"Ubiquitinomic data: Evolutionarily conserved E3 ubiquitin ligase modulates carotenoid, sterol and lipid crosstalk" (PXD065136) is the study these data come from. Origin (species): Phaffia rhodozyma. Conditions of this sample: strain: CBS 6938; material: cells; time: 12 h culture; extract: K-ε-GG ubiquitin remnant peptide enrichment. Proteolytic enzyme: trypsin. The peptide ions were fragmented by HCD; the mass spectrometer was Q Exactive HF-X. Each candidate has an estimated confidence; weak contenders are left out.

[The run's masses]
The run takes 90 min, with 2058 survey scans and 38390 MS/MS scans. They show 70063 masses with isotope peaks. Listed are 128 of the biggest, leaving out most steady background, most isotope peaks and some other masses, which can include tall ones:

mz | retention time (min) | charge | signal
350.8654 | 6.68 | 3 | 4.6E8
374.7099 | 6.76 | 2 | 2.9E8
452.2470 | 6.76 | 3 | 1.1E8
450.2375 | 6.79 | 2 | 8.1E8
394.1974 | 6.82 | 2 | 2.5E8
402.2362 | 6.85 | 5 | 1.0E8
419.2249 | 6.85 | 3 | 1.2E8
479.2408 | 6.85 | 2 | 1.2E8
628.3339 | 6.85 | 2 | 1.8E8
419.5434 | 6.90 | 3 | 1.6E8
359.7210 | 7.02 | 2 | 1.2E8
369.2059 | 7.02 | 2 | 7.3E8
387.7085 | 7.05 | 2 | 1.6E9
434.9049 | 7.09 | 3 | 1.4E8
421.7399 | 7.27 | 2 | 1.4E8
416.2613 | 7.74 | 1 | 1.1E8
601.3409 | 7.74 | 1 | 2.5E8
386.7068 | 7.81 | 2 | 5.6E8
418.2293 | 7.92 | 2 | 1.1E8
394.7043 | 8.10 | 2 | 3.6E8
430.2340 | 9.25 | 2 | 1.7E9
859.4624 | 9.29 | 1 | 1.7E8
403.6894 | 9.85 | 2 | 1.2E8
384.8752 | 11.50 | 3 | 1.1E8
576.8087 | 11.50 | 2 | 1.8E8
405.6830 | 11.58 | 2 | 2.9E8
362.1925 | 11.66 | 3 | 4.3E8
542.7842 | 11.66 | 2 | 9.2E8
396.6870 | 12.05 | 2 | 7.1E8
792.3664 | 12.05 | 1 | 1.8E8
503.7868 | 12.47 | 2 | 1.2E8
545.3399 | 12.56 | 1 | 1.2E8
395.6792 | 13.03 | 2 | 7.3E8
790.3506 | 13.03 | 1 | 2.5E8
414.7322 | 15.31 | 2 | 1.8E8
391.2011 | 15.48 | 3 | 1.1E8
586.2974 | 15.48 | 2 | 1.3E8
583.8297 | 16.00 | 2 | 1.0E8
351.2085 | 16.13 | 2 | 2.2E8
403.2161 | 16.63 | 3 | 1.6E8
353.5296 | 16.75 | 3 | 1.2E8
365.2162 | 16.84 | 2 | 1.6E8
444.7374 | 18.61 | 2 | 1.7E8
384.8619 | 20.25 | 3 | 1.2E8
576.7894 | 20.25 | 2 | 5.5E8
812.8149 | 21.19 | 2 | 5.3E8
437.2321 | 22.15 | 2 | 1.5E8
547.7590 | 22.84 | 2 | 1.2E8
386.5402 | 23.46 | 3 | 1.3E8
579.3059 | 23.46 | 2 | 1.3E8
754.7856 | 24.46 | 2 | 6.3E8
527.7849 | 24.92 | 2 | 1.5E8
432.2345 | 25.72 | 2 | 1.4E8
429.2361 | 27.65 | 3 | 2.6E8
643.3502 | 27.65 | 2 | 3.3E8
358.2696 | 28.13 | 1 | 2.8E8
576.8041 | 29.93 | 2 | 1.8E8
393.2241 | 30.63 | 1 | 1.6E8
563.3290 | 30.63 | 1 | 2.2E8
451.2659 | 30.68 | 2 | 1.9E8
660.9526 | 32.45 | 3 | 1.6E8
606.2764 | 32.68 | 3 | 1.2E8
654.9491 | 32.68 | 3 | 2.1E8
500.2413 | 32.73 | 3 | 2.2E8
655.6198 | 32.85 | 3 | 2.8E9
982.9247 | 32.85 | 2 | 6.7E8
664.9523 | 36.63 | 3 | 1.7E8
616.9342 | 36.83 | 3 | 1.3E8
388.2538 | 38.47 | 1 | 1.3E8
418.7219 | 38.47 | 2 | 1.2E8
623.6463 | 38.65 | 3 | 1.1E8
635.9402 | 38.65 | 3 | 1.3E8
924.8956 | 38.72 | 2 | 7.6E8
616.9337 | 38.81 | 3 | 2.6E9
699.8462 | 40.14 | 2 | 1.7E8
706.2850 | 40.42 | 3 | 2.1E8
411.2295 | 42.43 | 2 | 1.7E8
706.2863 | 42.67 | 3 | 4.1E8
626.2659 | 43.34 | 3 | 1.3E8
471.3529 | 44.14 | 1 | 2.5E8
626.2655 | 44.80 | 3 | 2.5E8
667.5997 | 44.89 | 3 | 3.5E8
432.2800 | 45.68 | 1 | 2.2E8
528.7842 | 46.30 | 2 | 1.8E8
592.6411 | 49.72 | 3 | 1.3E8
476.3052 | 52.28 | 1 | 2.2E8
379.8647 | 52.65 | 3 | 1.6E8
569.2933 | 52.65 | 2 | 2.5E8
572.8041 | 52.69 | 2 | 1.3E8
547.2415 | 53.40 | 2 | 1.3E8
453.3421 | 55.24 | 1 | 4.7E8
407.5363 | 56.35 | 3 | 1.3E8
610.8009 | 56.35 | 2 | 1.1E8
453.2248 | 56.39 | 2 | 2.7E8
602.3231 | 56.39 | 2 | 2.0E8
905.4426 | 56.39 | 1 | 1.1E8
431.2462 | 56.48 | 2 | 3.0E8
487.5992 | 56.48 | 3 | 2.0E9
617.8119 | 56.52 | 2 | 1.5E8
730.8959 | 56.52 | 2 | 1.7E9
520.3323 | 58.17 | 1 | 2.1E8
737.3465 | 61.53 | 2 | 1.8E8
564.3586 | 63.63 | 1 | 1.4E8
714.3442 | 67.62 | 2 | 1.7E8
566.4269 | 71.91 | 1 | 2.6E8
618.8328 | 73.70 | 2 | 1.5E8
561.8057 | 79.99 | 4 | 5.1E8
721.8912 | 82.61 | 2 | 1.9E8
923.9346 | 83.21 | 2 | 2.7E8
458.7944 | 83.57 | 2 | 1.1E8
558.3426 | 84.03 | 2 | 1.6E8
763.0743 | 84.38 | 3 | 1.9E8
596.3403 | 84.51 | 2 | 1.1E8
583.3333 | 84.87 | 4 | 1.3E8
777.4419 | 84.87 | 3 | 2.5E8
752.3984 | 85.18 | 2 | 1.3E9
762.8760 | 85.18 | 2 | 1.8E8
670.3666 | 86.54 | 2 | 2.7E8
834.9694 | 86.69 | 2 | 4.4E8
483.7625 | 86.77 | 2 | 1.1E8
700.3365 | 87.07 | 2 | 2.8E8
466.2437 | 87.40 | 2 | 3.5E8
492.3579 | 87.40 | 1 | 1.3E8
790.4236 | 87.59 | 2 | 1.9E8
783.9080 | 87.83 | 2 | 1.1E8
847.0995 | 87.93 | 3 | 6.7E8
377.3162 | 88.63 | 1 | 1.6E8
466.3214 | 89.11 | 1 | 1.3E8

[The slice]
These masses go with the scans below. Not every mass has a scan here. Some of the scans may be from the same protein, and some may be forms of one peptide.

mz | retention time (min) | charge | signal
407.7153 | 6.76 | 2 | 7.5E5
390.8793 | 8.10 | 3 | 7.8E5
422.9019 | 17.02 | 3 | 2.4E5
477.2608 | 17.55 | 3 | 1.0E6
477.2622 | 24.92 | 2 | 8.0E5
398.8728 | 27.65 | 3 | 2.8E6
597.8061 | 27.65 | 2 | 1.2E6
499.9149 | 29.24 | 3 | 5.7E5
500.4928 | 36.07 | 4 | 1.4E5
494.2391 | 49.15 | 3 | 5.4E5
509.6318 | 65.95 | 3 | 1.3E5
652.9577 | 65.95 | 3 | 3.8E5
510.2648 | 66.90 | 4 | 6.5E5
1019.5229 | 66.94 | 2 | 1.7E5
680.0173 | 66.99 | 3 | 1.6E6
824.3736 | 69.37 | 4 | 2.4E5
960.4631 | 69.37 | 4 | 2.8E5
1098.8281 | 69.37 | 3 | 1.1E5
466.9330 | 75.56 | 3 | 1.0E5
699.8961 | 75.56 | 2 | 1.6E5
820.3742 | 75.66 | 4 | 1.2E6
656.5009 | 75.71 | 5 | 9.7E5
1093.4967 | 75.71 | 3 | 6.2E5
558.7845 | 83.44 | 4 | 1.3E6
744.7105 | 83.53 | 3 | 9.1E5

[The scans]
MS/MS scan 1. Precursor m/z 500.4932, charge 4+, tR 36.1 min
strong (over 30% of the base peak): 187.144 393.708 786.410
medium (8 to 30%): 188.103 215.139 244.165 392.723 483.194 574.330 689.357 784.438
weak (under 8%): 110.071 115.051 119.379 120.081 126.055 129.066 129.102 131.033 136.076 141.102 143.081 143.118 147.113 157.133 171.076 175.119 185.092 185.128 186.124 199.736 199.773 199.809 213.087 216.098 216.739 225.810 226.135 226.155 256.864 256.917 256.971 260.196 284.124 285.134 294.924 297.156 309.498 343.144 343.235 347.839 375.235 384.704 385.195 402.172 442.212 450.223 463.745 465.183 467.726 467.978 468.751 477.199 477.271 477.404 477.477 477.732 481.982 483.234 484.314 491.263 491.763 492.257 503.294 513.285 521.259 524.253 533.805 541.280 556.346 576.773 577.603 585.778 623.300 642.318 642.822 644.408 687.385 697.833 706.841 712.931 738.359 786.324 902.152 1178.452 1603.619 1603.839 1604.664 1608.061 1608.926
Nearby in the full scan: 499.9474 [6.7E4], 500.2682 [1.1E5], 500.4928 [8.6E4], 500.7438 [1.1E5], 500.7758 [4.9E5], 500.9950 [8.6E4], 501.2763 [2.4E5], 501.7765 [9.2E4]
Suggested sequence: QSEK[GG]ELEDHLRDTER
How sure: 0.90
From: Abc transporter (A0A0F7SPL0, Phaffia rhodozyma)
What each peak is: 175.119 = y_1; 463.745 = y_7^2; 309.498 = y_7^3; 521.259 = y_8^2; 347.839 = y_8^3; 585.778 = y_9^2; 642.318 = y_10^2; 706.841 = y_11^2; 216.098 = b_2; 576.773 = y_9-H2O^2; 697.833 = y_11-H2O^2; 285.134 = b_4-H2O^2; 188.103 = a_2; 110.071 = imm(H); 642.822 = y_10^2 M+1

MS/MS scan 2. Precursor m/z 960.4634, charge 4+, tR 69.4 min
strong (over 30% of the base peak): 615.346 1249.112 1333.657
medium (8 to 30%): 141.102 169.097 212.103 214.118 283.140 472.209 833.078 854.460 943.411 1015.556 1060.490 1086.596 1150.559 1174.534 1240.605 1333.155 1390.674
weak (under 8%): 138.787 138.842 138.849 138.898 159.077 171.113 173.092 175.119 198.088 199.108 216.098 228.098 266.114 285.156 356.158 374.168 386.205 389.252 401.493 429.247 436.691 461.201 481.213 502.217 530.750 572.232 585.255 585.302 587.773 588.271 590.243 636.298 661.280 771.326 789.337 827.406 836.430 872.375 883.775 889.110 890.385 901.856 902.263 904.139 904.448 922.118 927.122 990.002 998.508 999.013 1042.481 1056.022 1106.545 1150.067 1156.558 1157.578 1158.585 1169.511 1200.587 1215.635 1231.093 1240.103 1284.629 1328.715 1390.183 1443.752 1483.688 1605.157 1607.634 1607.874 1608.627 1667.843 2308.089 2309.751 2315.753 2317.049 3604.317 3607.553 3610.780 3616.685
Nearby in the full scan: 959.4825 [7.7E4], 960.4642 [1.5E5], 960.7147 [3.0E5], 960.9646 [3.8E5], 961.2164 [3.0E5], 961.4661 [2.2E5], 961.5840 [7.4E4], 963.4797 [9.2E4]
Suggested sequence: ASSQSEAQTAVNPAPTSTDQSLSHDIEAGTK[GG]PELTR
How sure: 0.99
From: Abc transporter (A0A0F7SPL0, Phaffia rhodozyma)
What each peak is: 175.119 = y_1; 389.252 = y_3; 615.346 = y_5; 429.247 = y_6^2; 1015.556 = y_8; 1086.596 = y_9; 1215.635 = y_10; 1328.715 = y_11; 1443.752 = y_12; 1667.843 = y_14; 998.508 = y_17^2; 1056.022 = y_18^2; 1106.545 = y_19^2; 1150.067 = y_20^2; 1200.587 = y_21^2; 1249.112 = y_22^2; 833.078 = y_22^3; 1284.629 = y_23^2; 1333.155 = y_24^2; 889.110 = y_24^3; 1390.183 = y_25^2; 927.122 = y_25^3; 159.077 = b_2; 374.168 = b_4; 461.201 = b_5; 590.243 = b_6; 661.280 = b_7; 789.337 = b_8; 890.385 = b_9; 1060.490 = b_11; 1174.534 = b_12; 990.002 = y_17-NH3^2; 1240.103 = y_22-H2O^2; 1240.605 = y_22-NH3^2; 228.098 = b_3-H2O; 356.158 = b_4-H2O; 572.232 = b_6-H2O; 771.326 = b_8-H2O; 872.375 = b_9-H2O; 943.411 = b_10-H2O; 1042.481 = b_11-H2O; 141.102 = int PA-CO; 169.097 = int PA; 171.113 = int AV; 173.092 = int TA; 198.088 = int SQ-H2O; 199.108 = int PT; 212.103 = int NP; 214.118 = int VN; 216.098 = int SQ; 283.140 = int NPA; 285.156 = int AVN; 386.205 = int TAVN; 502.217 = int PTSTD; 999.013 = y_17^2 M+1; 1333.657 = y_24^2 M+1; 1390.674 = y_25^2 M+1

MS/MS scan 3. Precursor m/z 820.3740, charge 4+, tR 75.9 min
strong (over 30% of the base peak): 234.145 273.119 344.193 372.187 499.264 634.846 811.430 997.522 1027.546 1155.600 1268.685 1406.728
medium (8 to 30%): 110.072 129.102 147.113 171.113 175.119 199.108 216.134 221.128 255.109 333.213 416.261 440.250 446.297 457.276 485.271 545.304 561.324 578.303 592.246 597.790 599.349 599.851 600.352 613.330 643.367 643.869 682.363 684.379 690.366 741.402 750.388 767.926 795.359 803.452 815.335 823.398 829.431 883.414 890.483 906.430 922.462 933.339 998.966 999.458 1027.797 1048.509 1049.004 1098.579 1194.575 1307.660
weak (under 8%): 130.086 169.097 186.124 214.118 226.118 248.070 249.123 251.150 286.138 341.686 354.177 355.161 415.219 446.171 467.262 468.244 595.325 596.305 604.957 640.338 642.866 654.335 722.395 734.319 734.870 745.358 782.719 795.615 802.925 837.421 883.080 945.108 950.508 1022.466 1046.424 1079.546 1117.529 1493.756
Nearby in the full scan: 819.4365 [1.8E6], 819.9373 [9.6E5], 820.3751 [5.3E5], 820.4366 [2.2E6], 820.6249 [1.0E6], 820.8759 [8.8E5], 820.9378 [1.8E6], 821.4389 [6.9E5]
Suggested sequence: TPSC[Carbamidomethyl]WGEDIHVGQPMDK[GG]NDPAFHELQR
How sure: 0.99
From: Abc transporter (A0A0F7SPL0, Phaffia rhodozyma)
What each peak is: 175.119 = y_1; 416.261 = y_3; 545.304 = y_4; 682.363 = y_5; 341.686 = y_5^2; 829.431 = y_6; 415.219 = y_6^2; 997.522 = y_8; 499.264 = y_8^2; 734.870 = y_11^2; 906.430 = y_14^2; 998.966 = y_16^2; 1048.509 = y_17^2; 782.719 = y_19^3; 883.080 = y_22^3; 945.108 = y_23^3; 199.108 = b_2; 286.138 = b_3; 446.171 = b_4; 933.339 = b_8; 1046.424 = b_9; 592.246 = b_10^2; 734.319 = b_13^2; 171.113 = a_2; 815.335 = int PMDK[GG]ND; 110.072 = imm(H); 883.414 = y_22^3 M+1; 1049.004 = y_17^2 M+1

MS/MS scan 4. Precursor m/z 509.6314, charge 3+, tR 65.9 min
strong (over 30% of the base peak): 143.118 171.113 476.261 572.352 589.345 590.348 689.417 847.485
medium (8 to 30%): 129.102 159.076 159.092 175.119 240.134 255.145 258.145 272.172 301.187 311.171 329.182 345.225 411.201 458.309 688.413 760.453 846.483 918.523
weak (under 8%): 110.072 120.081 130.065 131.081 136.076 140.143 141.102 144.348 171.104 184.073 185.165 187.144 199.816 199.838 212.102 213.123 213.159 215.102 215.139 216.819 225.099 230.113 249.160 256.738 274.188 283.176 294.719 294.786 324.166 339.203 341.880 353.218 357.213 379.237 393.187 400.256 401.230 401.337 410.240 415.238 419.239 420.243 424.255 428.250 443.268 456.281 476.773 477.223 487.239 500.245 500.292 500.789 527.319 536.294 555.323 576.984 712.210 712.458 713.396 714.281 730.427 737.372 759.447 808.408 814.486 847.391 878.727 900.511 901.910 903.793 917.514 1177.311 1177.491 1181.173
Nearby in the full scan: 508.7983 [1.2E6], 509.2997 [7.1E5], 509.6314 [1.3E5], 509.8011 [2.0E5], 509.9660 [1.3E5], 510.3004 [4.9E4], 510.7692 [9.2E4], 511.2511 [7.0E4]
Suggested sequence: KLDVAWK[GG]NLAVR
How sure: 0.90
From: Abc transporter (A0A0F7SPL0, Phaffia rhodozyma)
What each peak is: 175.119 = y_1; 274.188 = y_2; 345.225 = y_3; 458.309 = y_4; 572.352 = y_5; 814.486 = y_6; 500.789 = y_7^2; 357.213 = b_3; 456.281 = b_4; 527.319 = b_5; 713.396 = b_6; 555.323 = y_5-NH3; 339.203 = b_3-H2O; 159.092 = imm(W)
Probable second peptide in the scan: VASAVLGFPR/2 at m/z 508.80, with 171.113 = b_2; 258.145 = b_3; 272.172 = y_2; 329.182 = b_4; 419.239 = y_3; 428.250 = b_5; 476.261 = y_4; 589.345 = y_5; 688.413 = y_6; 759.447 = y_7; 846.483 = y_8

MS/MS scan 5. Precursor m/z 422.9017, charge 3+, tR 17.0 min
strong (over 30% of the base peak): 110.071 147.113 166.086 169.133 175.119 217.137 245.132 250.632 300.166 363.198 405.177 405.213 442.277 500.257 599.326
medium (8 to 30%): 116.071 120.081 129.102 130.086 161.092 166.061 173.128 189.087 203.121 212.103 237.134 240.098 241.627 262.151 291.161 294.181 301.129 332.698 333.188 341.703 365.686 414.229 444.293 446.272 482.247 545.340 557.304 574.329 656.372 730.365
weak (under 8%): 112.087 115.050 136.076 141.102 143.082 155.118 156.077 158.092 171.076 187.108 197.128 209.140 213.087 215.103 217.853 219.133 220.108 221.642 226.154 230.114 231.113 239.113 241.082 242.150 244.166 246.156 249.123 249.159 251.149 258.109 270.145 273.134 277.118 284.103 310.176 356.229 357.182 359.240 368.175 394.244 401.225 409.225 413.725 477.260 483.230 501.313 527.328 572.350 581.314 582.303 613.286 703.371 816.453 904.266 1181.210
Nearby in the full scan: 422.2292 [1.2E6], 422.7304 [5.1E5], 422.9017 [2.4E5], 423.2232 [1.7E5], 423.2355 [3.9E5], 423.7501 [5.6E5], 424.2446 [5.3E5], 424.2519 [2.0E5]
Suggested sequence: AK[GG]HLEGALASR
How sure: 0.90
From: Abc transporter (A0A0F7SPL0, Phaffia rhodozyma)
What each peak is: 175.119 = y_1; 262.151 = y_2; 333.188 = y_3; 446.272 = y_4; 574.329 = y_6; 703.371 = y_7; 816.453 = y_8; 477.260 = y_9^2; 158.092 = y_1-NH3; 557.304 = y_6-NH3; 110.071 = imm(H); 112.087 = imm(R-NH3)

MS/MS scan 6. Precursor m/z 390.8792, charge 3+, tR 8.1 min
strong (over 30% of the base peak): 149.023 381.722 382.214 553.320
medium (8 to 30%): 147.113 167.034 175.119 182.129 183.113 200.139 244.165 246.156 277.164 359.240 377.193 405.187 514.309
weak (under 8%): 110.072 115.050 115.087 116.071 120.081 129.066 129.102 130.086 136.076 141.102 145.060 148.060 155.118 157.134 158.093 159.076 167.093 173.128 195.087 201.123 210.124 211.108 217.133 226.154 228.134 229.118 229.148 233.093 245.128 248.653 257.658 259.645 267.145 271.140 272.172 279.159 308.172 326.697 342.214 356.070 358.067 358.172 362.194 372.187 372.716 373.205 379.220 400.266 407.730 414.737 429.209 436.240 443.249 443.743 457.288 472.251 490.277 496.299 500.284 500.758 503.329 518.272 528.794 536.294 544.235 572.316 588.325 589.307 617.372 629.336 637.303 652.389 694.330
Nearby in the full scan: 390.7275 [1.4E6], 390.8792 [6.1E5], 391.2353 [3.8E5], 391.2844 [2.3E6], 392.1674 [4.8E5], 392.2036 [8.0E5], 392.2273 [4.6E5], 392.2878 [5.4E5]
Suggested sequence: NK[GG]KDDPIAR
How sure: 0.70
Other possibilities: NKK[GG]DDPIAR, 0.30
The site of the modification is ambiguous.
From: Abc transporter (A0A0F7SPL0, Phaffia rhodozyma)
What each peak is, assuming the first: 175.119 = y_1; 246.156 = y_2; 359.240 = y_3; 528.794 = y_8^2; 358.172 = b_5^2; 158.093 = y_1-NH3; 342.214 = y_3-NH3; 457.288 = a_3

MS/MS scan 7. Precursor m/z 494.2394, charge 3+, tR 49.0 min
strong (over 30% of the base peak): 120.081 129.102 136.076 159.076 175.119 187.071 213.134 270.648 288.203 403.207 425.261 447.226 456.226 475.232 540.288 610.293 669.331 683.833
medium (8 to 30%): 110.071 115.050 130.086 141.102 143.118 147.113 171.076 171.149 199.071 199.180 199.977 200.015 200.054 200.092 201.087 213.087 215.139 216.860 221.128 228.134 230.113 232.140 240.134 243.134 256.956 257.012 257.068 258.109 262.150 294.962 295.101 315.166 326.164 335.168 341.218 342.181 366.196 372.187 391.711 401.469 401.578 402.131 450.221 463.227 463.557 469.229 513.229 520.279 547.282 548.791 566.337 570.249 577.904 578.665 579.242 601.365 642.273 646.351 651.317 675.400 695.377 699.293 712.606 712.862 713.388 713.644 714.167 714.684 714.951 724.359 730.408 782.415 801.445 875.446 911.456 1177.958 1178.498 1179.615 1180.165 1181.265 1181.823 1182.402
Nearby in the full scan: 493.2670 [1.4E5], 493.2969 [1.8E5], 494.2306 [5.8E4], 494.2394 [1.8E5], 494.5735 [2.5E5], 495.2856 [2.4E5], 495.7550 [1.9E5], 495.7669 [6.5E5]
Suggested sequence: [Gln->pyro-Glu]-QSEK[GG]ELEDHLR
How sure: 0.99
From: Abc transporter (A0A0F7SPL0, Phaffia rhodozyma)
What each peak is: 175.119 = y_1; 288.203 = y_2; 425.261 = y_3; 213.134 = y_3^2; 540.288 = y_4; 270.648 = y_4^2; 669.331 = y_5; 335.168 = y_5^2; 782.415 = y_6; 391.711 = y_6^2; 911.456 = y_7; 199.071 = b_2; 570.249 = b_4; 699.293 = b_5; 651.317 = y_5-H2O; 326.164 = y_5-H2O^2; 447.226 = y_7-H2O^2; 171.076 = a_2; 110.071 = imm(H)

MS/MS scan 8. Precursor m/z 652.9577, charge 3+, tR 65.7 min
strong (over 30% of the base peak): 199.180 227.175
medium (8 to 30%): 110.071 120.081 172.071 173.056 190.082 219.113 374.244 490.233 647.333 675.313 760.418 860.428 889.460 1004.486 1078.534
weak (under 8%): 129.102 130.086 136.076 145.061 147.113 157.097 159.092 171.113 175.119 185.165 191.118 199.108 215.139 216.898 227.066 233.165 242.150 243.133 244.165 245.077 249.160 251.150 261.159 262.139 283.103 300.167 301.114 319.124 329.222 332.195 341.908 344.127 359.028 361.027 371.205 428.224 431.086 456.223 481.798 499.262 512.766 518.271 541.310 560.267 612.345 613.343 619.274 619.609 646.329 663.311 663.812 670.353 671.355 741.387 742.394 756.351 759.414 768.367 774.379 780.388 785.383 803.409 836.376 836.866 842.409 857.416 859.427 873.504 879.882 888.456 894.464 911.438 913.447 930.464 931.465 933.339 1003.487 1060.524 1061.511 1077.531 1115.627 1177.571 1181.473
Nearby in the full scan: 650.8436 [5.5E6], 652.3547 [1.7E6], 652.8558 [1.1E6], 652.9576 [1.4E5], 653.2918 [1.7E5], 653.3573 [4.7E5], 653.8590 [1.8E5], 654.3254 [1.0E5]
Suggested sequence: TPSC[Carbamidomethyl]WGEDIHVGQPMDK
How sure: 0.90
From: Abc transporter (A0A0F7SPL0, Phaffia rhodozyma)
What each peak is: 147.113 = y_1; 262.139 = y_2; 490.233 = y_4; 675.313 = y_6; 774.379 = y_7; 911.438 = y_8; 456.223 = y_8^2; 512.766 = y_9^2; 663.311 = y_12^2; 756.351 = y_13^2; 879.882 = y_15^2; 619.274 = y_16^3; 199.108 = b_2; 933.339 = b_8; 129.102 = y_1-H2O; 130.086 = y_1-NH3; 171.113 = a_2; 110.071 = imm(H); 159.092 = imm(W); 619.609 = y_16^3 M+1; 663.812 = y_12^2 M+1

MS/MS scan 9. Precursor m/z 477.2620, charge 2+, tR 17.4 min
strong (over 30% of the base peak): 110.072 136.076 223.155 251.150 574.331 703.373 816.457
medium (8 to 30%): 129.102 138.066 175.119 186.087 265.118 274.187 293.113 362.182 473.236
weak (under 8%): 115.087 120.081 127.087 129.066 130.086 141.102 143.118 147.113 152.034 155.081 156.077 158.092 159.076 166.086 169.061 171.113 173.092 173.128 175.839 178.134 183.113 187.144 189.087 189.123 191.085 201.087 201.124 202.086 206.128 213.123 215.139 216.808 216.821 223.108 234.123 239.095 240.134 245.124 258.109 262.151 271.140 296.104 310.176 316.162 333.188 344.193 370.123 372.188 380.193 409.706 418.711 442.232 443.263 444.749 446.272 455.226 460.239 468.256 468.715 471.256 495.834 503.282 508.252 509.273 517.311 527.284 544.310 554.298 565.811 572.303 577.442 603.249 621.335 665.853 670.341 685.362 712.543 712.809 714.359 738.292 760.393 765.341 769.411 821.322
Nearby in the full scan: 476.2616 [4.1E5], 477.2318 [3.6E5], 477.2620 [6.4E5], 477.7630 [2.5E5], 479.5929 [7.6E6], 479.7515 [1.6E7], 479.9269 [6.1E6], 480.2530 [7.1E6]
Against scan 5, the neutral mass is about 313.17 Da lighter. Recurring here: that scan's y_1, y_2, y_3, y_4, y_6, y_7 and y_8.
Suggested sequence: HLEGALASR
How sure: 0.99
From: Abc transporter (A0A0F7SPL0, Phaffia rhodozyma)
What each peak is: 175.119 = y_1; 262.151 = y_2; 333.188 = y_3; 446.272 = y_4; 517.311 = y_5; 574.331 = y_6; 703.373 = y_7; 816.457 = y_8; 251.150 = b_2; 380.193 = b_3; 508.252 = b_5; 621.335 = b_6; 158.092 = y_1-NH3; 245.124 = y_2-NH3; 316.162 = y_3-NH3; 685.362 = y_7-H2O; 362.182 = b_3-H2O; 223.155 = a_2; 468.256 = p-H2O^2; 129.066 = int GA; 159.076 = int AS; 258.109 = int EGA; 110.072 = imm(H)

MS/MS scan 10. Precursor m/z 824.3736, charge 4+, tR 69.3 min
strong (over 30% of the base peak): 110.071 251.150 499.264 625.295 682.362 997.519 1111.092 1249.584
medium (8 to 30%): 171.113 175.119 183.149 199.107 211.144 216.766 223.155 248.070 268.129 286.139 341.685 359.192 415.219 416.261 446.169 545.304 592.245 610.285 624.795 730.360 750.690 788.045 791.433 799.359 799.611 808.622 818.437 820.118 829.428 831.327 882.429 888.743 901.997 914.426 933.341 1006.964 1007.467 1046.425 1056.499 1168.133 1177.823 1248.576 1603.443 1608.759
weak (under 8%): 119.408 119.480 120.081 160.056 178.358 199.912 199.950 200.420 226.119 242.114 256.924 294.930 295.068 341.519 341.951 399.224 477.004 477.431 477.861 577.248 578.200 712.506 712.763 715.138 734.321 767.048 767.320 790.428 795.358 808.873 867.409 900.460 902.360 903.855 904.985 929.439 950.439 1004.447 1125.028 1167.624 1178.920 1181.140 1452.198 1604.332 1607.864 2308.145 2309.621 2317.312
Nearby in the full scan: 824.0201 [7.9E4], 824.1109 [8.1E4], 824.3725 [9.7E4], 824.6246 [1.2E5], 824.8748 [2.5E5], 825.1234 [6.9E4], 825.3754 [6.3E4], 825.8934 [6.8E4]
Relative to scan 3, this peptide measures about 16.00 Da heavier. Shared peaks include scan 3's y_3, y_4, y_5, y_5^2, y_6, y_6^2, y_8 and y_8^2. Shifted by that mass, divided by the ion's charge: scan 3's y_14^2 to 914.426, y_16^2 to 1006.964, y_17^2 to 1056.499, y_19^3 to 788.045, y_23^3 to 950.439.
Suggested sequence: TPSC[Carbamidomethyl]WGEDIHVGQPM[Oxidation]DK[GG]NDPAFHELQR
How sure: 0.99
From: Abc transporter (A0A0F7SPL0, Phaffia rhodozyma)
What each peak is: 175.119 = y_1; 416.261 = y_3; 545.304 = y_4; 682.362 = y_5; 341.685 = y_5^2; 829.428 = y_6; 415.219 = y_6^2; 900.460 = y_7; 997.519 = y_8; 499.264 = y_8^2; 914.426 = y_14^2; 1006.964 = y_16^2; 1056.499 = y_17^2; 1125.028 = y_18^2; 788.045 = y_19^3; 950.439 = y_23^3; 199.107 = b_2; 286.139 = b_3; 446.169 = b_4; 933.341 = b_8; 1046.425 = b_9; 592.245 = b_10^2; 734.321 = b_13^2; 882.429 = y_14-CH4SO^2; 268.129 = b_3-H2O; 171.113 = a_2; 820.118 = p-NH3^4; 223.155 = int IH-CO; 226.119 = int QP; 248.070 = int SC[Carbamidomethyl]; 251.150 = int IH; 831.327 = int PM[Oxidation]DK[GG]ND; 110.071 = imm(H); 120.081 = imm(F)

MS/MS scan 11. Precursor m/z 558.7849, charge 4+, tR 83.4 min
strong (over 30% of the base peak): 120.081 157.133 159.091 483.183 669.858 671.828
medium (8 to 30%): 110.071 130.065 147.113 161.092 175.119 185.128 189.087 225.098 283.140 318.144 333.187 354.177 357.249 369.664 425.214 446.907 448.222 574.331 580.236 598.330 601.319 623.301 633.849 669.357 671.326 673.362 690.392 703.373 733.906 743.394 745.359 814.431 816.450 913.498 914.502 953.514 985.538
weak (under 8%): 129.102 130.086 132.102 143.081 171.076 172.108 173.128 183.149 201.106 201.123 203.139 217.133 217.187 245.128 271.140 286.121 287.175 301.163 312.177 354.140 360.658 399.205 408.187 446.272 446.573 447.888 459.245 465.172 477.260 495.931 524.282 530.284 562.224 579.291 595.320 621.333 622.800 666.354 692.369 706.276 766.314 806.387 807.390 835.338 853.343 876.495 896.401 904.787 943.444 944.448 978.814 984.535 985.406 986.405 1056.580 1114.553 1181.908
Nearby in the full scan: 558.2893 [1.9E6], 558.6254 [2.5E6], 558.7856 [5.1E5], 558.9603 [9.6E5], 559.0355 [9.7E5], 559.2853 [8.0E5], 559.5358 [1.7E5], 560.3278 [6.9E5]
Relative to scan 5, this peptide measures about 965.43 Da heavier. Shared peaks include that scan's y_1, y_3, y_4, y_6, y_7, y_8 and y_9^2.
Suggested sequence: HSEEPWSLAK[GG]HLEGALASR
How sure: 0.99
From: Abc transporter (A0A0F7SPL0, Phaffia rhodozyma)
What each peak is: 175.119 = y_1; 333.187 = y_3; 446.272 = y_4; 574.331 = y_6; 703.373 = y_7; 816.450 = y_8; 953.514 = y_9; 477.260 = y_9^2; 598.330 = y_10^2; 633.849 = y_11^2; 690.392 = y_12^2; 733.906 = y_13^2; 225.098 = b_2; 354.140 = b_3; 483.183 = b_4; 580.236 = b_5; 766.314 = b_6; 853.343 = b_7; 465.172 = b_4-H2O; 562.224 = b_5-H2O; 835.338 = b_7-H2O; 110.071 = imm(H); 159.091 = imm(W)
Probable second peptide in the scan: TSFPGQAAVAAAAAFHR/3 at m/z 558.29, with 189.087 = b_2; 312.177 = y_2; 459.245 = y_3; 530.284 = y_4; 601.319 = y_5; 743.394 = y_7; 814.431 = y_8; 913.498 = y_9; 984.535 = y_10

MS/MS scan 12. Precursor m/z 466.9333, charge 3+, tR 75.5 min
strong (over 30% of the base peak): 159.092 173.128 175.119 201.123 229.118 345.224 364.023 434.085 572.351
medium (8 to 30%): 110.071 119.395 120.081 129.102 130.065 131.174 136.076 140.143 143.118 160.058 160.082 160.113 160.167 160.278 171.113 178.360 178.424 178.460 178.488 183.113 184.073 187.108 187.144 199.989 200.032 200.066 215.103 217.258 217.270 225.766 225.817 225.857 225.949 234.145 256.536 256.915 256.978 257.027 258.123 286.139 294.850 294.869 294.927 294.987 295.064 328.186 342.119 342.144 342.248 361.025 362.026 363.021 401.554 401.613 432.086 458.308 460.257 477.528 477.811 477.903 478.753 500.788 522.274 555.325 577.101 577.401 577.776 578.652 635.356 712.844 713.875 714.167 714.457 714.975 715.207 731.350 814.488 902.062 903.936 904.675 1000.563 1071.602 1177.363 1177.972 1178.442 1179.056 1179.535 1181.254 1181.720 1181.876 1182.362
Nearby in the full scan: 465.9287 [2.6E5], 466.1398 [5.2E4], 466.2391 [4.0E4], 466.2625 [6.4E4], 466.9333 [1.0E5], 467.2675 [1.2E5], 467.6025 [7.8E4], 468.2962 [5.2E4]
Compared with scan 4, the neutral mass is about 128.09 Da lighter. The peaks in common include that scan's y_1, y_3, y_4, y_5, y_6 and y_7^2. Shifted by that mass: scan 4's b_3 to 229.118 (b_2 here), b_4 to 328.186 (b_3 here).
Suggested sequence: LDVAWK[GG]NLAVR
How sure: 0.99
From: Abc transporter (A0A0F7SPL0, Phaffia rhodozyma)
What each peak is: 175.119 = y_1; 345.224 = y_3; 458.308 = y_4; 572.351 = y_5; 814.488 = y_6; 1000.563 = y_7; 500.788 = y_7^2; 1071.602 = y_8; 229.118 = b_2; 328.186 = b_3; 555.325 = y_5-NH3; 201.123 = a_2; 286.139 = int DVA; 159.092 = imm(W)

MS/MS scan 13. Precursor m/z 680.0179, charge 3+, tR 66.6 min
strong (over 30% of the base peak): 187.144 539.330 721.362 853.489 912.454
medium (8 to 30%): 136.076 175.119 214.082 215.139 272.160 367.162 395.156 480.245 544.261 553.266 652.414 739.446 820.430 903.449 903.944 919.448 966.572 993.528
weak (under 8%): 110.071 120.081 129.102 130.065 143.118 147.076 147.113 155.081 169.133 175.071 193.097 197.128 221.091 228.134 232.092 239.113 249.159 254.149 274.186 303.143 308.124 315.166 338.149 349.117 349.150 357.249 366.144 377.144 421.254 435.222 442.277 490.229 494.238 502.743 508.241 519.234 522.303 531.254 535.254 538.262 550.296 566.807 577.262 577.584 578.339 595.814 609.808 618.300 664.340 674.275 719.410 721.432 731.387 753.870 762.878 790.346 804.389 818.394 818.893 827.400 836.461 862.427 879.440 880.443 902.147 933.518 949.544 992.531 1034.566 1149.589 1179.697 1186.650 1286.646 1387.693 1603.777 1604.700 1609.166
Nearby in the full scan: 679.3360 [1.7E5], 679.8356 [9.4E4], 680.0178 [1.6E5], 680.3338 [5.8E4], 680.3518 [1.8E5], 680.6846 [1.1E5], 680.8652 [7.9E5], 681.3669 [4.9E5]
Suggested sequence: TLGIEHTHDTLVGNEFVR
How sure: 0.99
From: Abc transporter (A0A0F7SPL0, Phaffia rhodozyma)
What each peak is: 175.119 = y_1; 274.186 = y_2; 421.254 = y_3; 550.296 = y_4; 664.340 = y_5; 721.362 = y_6; 820.430 = y_7; 933.518 = y_8; 1034.566 = y_9; 1149.589 = y_10; 1286.646 = y_11; 1387.693 = y_12; 762.878 = y_13^2; 827.400 = y_14^2; 912.454 = y_16^2; 215.139 = b_2; 272.160 = b_3; 502.743 = b_9^2; 553.266 = b_10^2; 609.808 = b_11^2; 753.870 = y_13-H2O^2; 818.394 = y_14-H2O^2; 818.893 = y_14-NH3^2; 903.449 = y_16-H2O^2; 903.944 = y_16-NH3^2; 197.128 = b_2-H2O; 254.149 = b_3-H2O; 544.261 = b_10-H2O^2; 187.144 = a_2; 490.229 = int NEFV; 110.071 = imm(H); 120.081 = imm(F)
Probable second peptide in the scan: SSGYINSLPPAVR/2 at m/z 680.86, with 175.071 = b_2; 232.092 = b_3; 395.156 = b_4; 442.277 = y_4; 508.241 = b_5; 539.330 = y_5; 652.414 = y_6; 739.446 = y_7; 853.489 = y_8; 919.448 = b_9; 966.572 = y_9; 1186.650 = y_11

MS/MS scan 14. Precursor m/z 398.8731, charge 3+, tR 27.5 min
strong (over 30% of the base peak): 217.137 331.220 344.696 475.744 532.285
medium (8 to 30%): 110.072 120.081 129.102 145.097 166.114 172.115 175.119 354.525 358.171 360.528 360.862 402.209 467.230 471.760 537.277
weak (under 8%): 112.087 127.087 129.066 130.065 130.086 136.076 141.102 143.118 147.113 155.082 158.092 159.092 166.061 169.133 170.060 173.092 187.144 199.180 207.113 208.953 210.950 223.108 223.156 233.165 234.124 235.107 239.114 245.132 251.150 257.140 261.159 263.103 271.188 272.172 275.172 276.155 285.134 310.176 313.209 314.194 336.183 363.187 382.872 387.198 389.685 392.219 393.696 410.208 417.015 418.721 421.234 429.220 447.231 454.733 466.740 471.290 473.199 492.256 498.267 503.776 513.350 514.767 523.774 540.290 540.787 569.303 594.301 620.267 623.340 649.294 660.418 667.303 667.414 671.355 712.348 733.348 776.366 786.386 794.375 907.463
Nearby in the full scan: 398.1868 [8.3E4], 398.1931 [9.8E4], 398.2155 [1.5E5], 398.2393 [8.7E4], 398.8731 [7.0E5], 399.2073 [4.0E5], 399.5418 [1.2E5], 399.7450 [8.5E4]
Suggested sequence: MLFDK[GG]DRR
How sure: 0.99
From: Abc transporter (A0A0F7SPL0, Phaffia rhodozyma)
What each peak is: 175.119 = y_1; 331.220 = y_2; 166.114 = y_2^2; 344.696 = y_4^2; 402.209 = y_5^2; 475.744 = y_6^2; 532.285 = y_7^2; 245.132 = b_2; 158.092 = y_1-NH3; 313.209 = y_2-H2O; 314.194 = y_2-NH3; 429.220 = y_3-NH3; 671.355 = y_4-NH3; 336.183 = y_4-NH3^2; 786.386 = y_5-NH3; 393.696 = y_5-NH3^2; 466.740 = y_6-H2O^2; 467.230 = y_6-NH3^2; 523.774 = y_7-NH3^2; 217.137 = a_2; 233.165 = int LF-CO; 235.107 = int FD-CO; 261.159 = int LF; 263.103 = int FD; 358.171 = int DK[GG]; 473.199 = int DK[GG]D; 620.267 = int FDK[GG]D; 112.087 = imm(R-NH3); 120.081 = imm(F)

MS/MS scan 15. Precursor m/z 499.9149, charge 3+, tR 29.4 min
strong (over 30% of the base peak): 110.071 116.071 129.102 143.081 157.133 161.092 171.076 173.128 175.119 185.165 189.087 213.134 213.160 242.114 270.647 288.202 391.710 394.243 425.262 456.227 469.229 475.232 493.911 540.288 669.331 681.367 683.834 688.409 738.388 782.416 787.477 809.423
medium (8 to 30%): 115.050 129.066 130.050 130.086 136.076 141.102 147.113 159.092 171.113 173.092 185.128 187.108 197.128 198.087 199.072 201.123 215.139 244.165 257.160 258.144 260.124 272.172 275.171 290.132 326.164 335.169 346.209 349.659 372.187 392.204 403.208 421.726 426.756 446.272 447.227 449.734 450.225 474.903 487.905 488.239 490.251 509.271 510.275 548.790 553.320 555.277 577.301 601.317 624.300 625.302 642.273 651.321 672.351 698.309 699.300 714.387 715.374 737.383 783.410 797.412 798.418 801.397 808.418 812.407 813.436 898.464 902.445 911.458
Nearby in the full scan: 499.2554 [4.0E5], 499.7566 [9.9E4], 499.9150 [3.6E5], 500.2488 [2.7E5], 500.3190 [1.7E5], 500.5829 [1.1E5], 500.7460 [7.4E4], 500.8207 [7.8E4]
Compared with scan 7, this peptide measures about 17.03 Da heavier. Recurring here: that scan's y_3^2, y_4, y_4^2, y_5, y_5^2, y_6, y_6^2 and y_7.
Suggested sequence: QSEK[GG]ELEDHLR
How sure: 0.99
From: Abc transporter (A0A0F7SPL0, Phaffia rhodozyma)
What each peak is: 175.119 = y_1; 288.202 = y_2; 425.262 = y_3; 213.134 = y_3^2; 540.288 = y_4; 270.647 = y_4^2; 669.331 = y_5; 335.169 = y_5^2; 782.416 = y_6; 391.710 = y_6^2; 911.458 = y_7; 577.301 = y_8^2; 651.321 = y_5-H2O; 326.164 = y_5-H2O^2; 447.227 = y_7-H2O^2; 198.087 = b_2-H2O; 199.072 = b_2-NH3; 698.309 = b_5-H2O; 699.300 = b_5-NH3; 349.659 = b_5-H2O^2; 493.911 = p-H2O^3; 110.071 = imm(H)
Probable second peptide in the scan: STALDYAQK/2 at m/z 498.75, with 147.113 = y_1; 189.087 = b_2; 260.124 = b_3; 275.171 = y_2; 346.209 = y_3; 509.271 = y_4; 624.300 = y_5; 737.383 = y_6; 808.418 = y_7

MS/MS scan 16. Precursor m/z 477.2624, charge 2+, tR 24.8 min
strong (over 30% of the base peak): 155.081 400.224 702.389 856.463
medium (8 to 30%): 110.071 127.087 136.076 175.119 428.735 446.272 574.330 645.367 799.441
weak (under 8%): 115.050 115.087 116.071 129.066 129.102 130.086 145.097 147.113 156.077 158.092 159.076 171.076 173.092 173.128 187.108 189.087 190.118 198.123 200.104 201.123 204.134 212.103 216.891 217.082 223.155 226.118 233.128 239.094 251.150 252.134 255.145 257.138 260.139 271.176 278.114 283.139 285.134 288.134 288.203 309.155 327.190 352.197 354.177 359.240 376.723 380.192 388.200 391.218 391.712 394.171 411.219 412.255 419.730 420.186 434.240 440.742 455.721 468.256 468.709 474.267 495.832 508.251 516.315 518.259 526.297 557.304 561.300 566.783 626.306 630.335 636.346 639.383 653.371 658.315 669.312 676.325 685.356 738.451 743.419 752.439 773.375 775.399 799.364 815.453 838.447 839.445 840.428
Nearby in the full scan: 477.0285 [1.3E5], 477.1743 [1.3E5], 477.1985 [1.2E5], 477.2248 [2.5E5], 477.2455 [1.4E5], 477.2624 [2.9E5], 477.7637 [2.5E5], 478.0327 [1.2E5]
Same precursor as scan 9, but 7 min later. The peaks in common include scan 9's b_2, b_3, b_5, y_1, y_4 and y_6.
Suggested sequence: HLEGALASR
How sure: 0.75
From: Abc transporter (A0A0F7SPL0, Phaffia rhodozyma), if the peptide is right
What each peak is: 175.119 = y_1; 446.272 = y_4; 574.330 = y_6; 251.150 = b_2; 380.192 = b_3; 508.251 = b_5; 158.092 = y_1-NH3; 557.304 = y_6-NH3; 685.356 = y_7-H2O; 223.155 = a_2; 352.197 = a_3; 468.256 = p-H2O^2; 110.071 = imm(H)

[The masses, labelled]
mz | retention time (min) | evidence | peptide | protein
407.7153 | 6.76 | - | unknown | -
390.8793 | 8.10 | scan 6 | NK[GG]KDDPIAR (site uncertain) | Abc transporter (A0A0F7SPL0)
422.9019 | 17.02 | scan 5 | AK[GG]HLEGALASR | Abc transporter (A0A0F7SPL0)
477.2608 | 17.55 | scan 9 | HLEGALASR | Abc transporter (A0A0F7SPL0)
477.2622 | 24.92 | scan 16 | HLEGALASR (uncertain) | Abc transporter (A0A0F7SPL0), if the peptide is right
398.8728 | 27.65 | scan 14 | MLFDK[GG]DRR | Abc transporter (A0A0F7SPL0)
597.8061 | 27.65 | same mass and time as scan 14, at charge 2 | MLFDK[GG]DRR | Abc transporter (A0A0F7SPL0)
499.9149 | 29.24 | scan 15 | QSEK[GG]ELEDHLR | Abc transporter (A0A0F7SPL0)
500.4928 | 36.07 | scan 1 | QSEK[GG]ELEDHLRDTER | Abc transporter (A0A0F7SPL0)
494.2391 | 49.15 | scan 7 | [Gln->pyro-Glu]-QSEK[GG]ELEDHLR | Abc transporter (A0A0F7SPL0)
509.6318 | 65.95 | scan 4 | KLDVAWK[GG]NLAVR | Abc transporter (A0A0F7SPL0)
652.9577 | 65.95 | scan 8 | TPSC[Carbamidomethyl]WGEDIHVGQPMDK | Abc transporter (A0A0F7SPL0)
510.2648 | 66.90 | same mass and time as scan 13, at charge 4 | TLGIEHTHDTLVGNEFVR | Abc transporter (A0A0F7SPL0)
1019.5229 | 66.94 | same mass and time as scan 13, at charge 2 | TLGIEHTHDTLVGNEFVR | Abc transporter (A0A0F7SPL0)
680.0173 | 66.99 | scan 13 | TLGIEHTHDTLVGNEFVR | Abc transporter (A0A0F7SPL0)
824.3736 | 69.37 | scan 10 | TPSC[Carbamidomethyl]WGEDIHVGQPM[Oxidation]DK[GG]NDPAFHELQR | Abc transporter (A0A0F7SPL0)
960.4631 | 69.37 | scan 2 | ASSQSEAQTAVNPAPTSTDQSLSHDIEAGTK[GG]PELTR | Abc transporter (A0A0F7SPL0)
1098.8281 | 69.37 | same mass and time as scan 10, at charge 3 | TPSC[Carbamidomethyl]WGEDIHVGQPM[Oxidation]DK[GG]NDPAFHELQR | Abc transporter (A0A0F7SPL0)
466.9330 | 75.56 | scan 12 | LDVAWK[GG]NLAVR | Abc transporter (A0A0F7SPL0)
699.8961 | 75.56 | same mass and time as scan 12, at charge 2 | LDVAWK[GG]NLAVR | Abc transporter (A0A0F7SPL0)
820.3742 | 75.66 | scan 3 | TPSC[Carbamidomethyl]WGEDIHVGQPMDK[GG]NDPAFHELQR | Abc transporter (A0A0F7SPL0)
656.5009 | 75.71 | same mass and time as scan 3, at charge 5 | TPSC[Carbamidomethyl]WGEDIHVGQPMDK[GG]NDPAFHELQR | Abc transporter (A0A0F7SPL0)
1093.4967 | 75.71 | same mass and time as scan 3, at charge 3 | TPSC[Carbamidomethyl]WGEDIHVGQPMDK[GG]NDPAFHELQR | Abc transporter (A0A0F7SPL0)
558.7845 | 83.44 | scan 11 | HSEEPWSLAK[GG]HLEGALASR | Abc transporter (A0A0F7SPL0)
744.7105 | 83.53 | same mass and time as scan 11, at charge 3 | HSEEPWSLAK[GG]HLEGALASR | Abc transporter (A0A0F7SPL0)

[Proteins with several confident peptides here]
- Scans 1, 2, 3, 4, 5, 6, 7, 8, 9, 10, 11, 12, 13, 14 and 15: 13 peptides of Abc transporter (A0A0F7SPL0, Phaffia rhodozyma). These scans cover residues 44-106, 113-131, 140-151, 319-336, 457-464, 485-499 and 836-844 of its 1514 residues. Scan 16 may belong here too.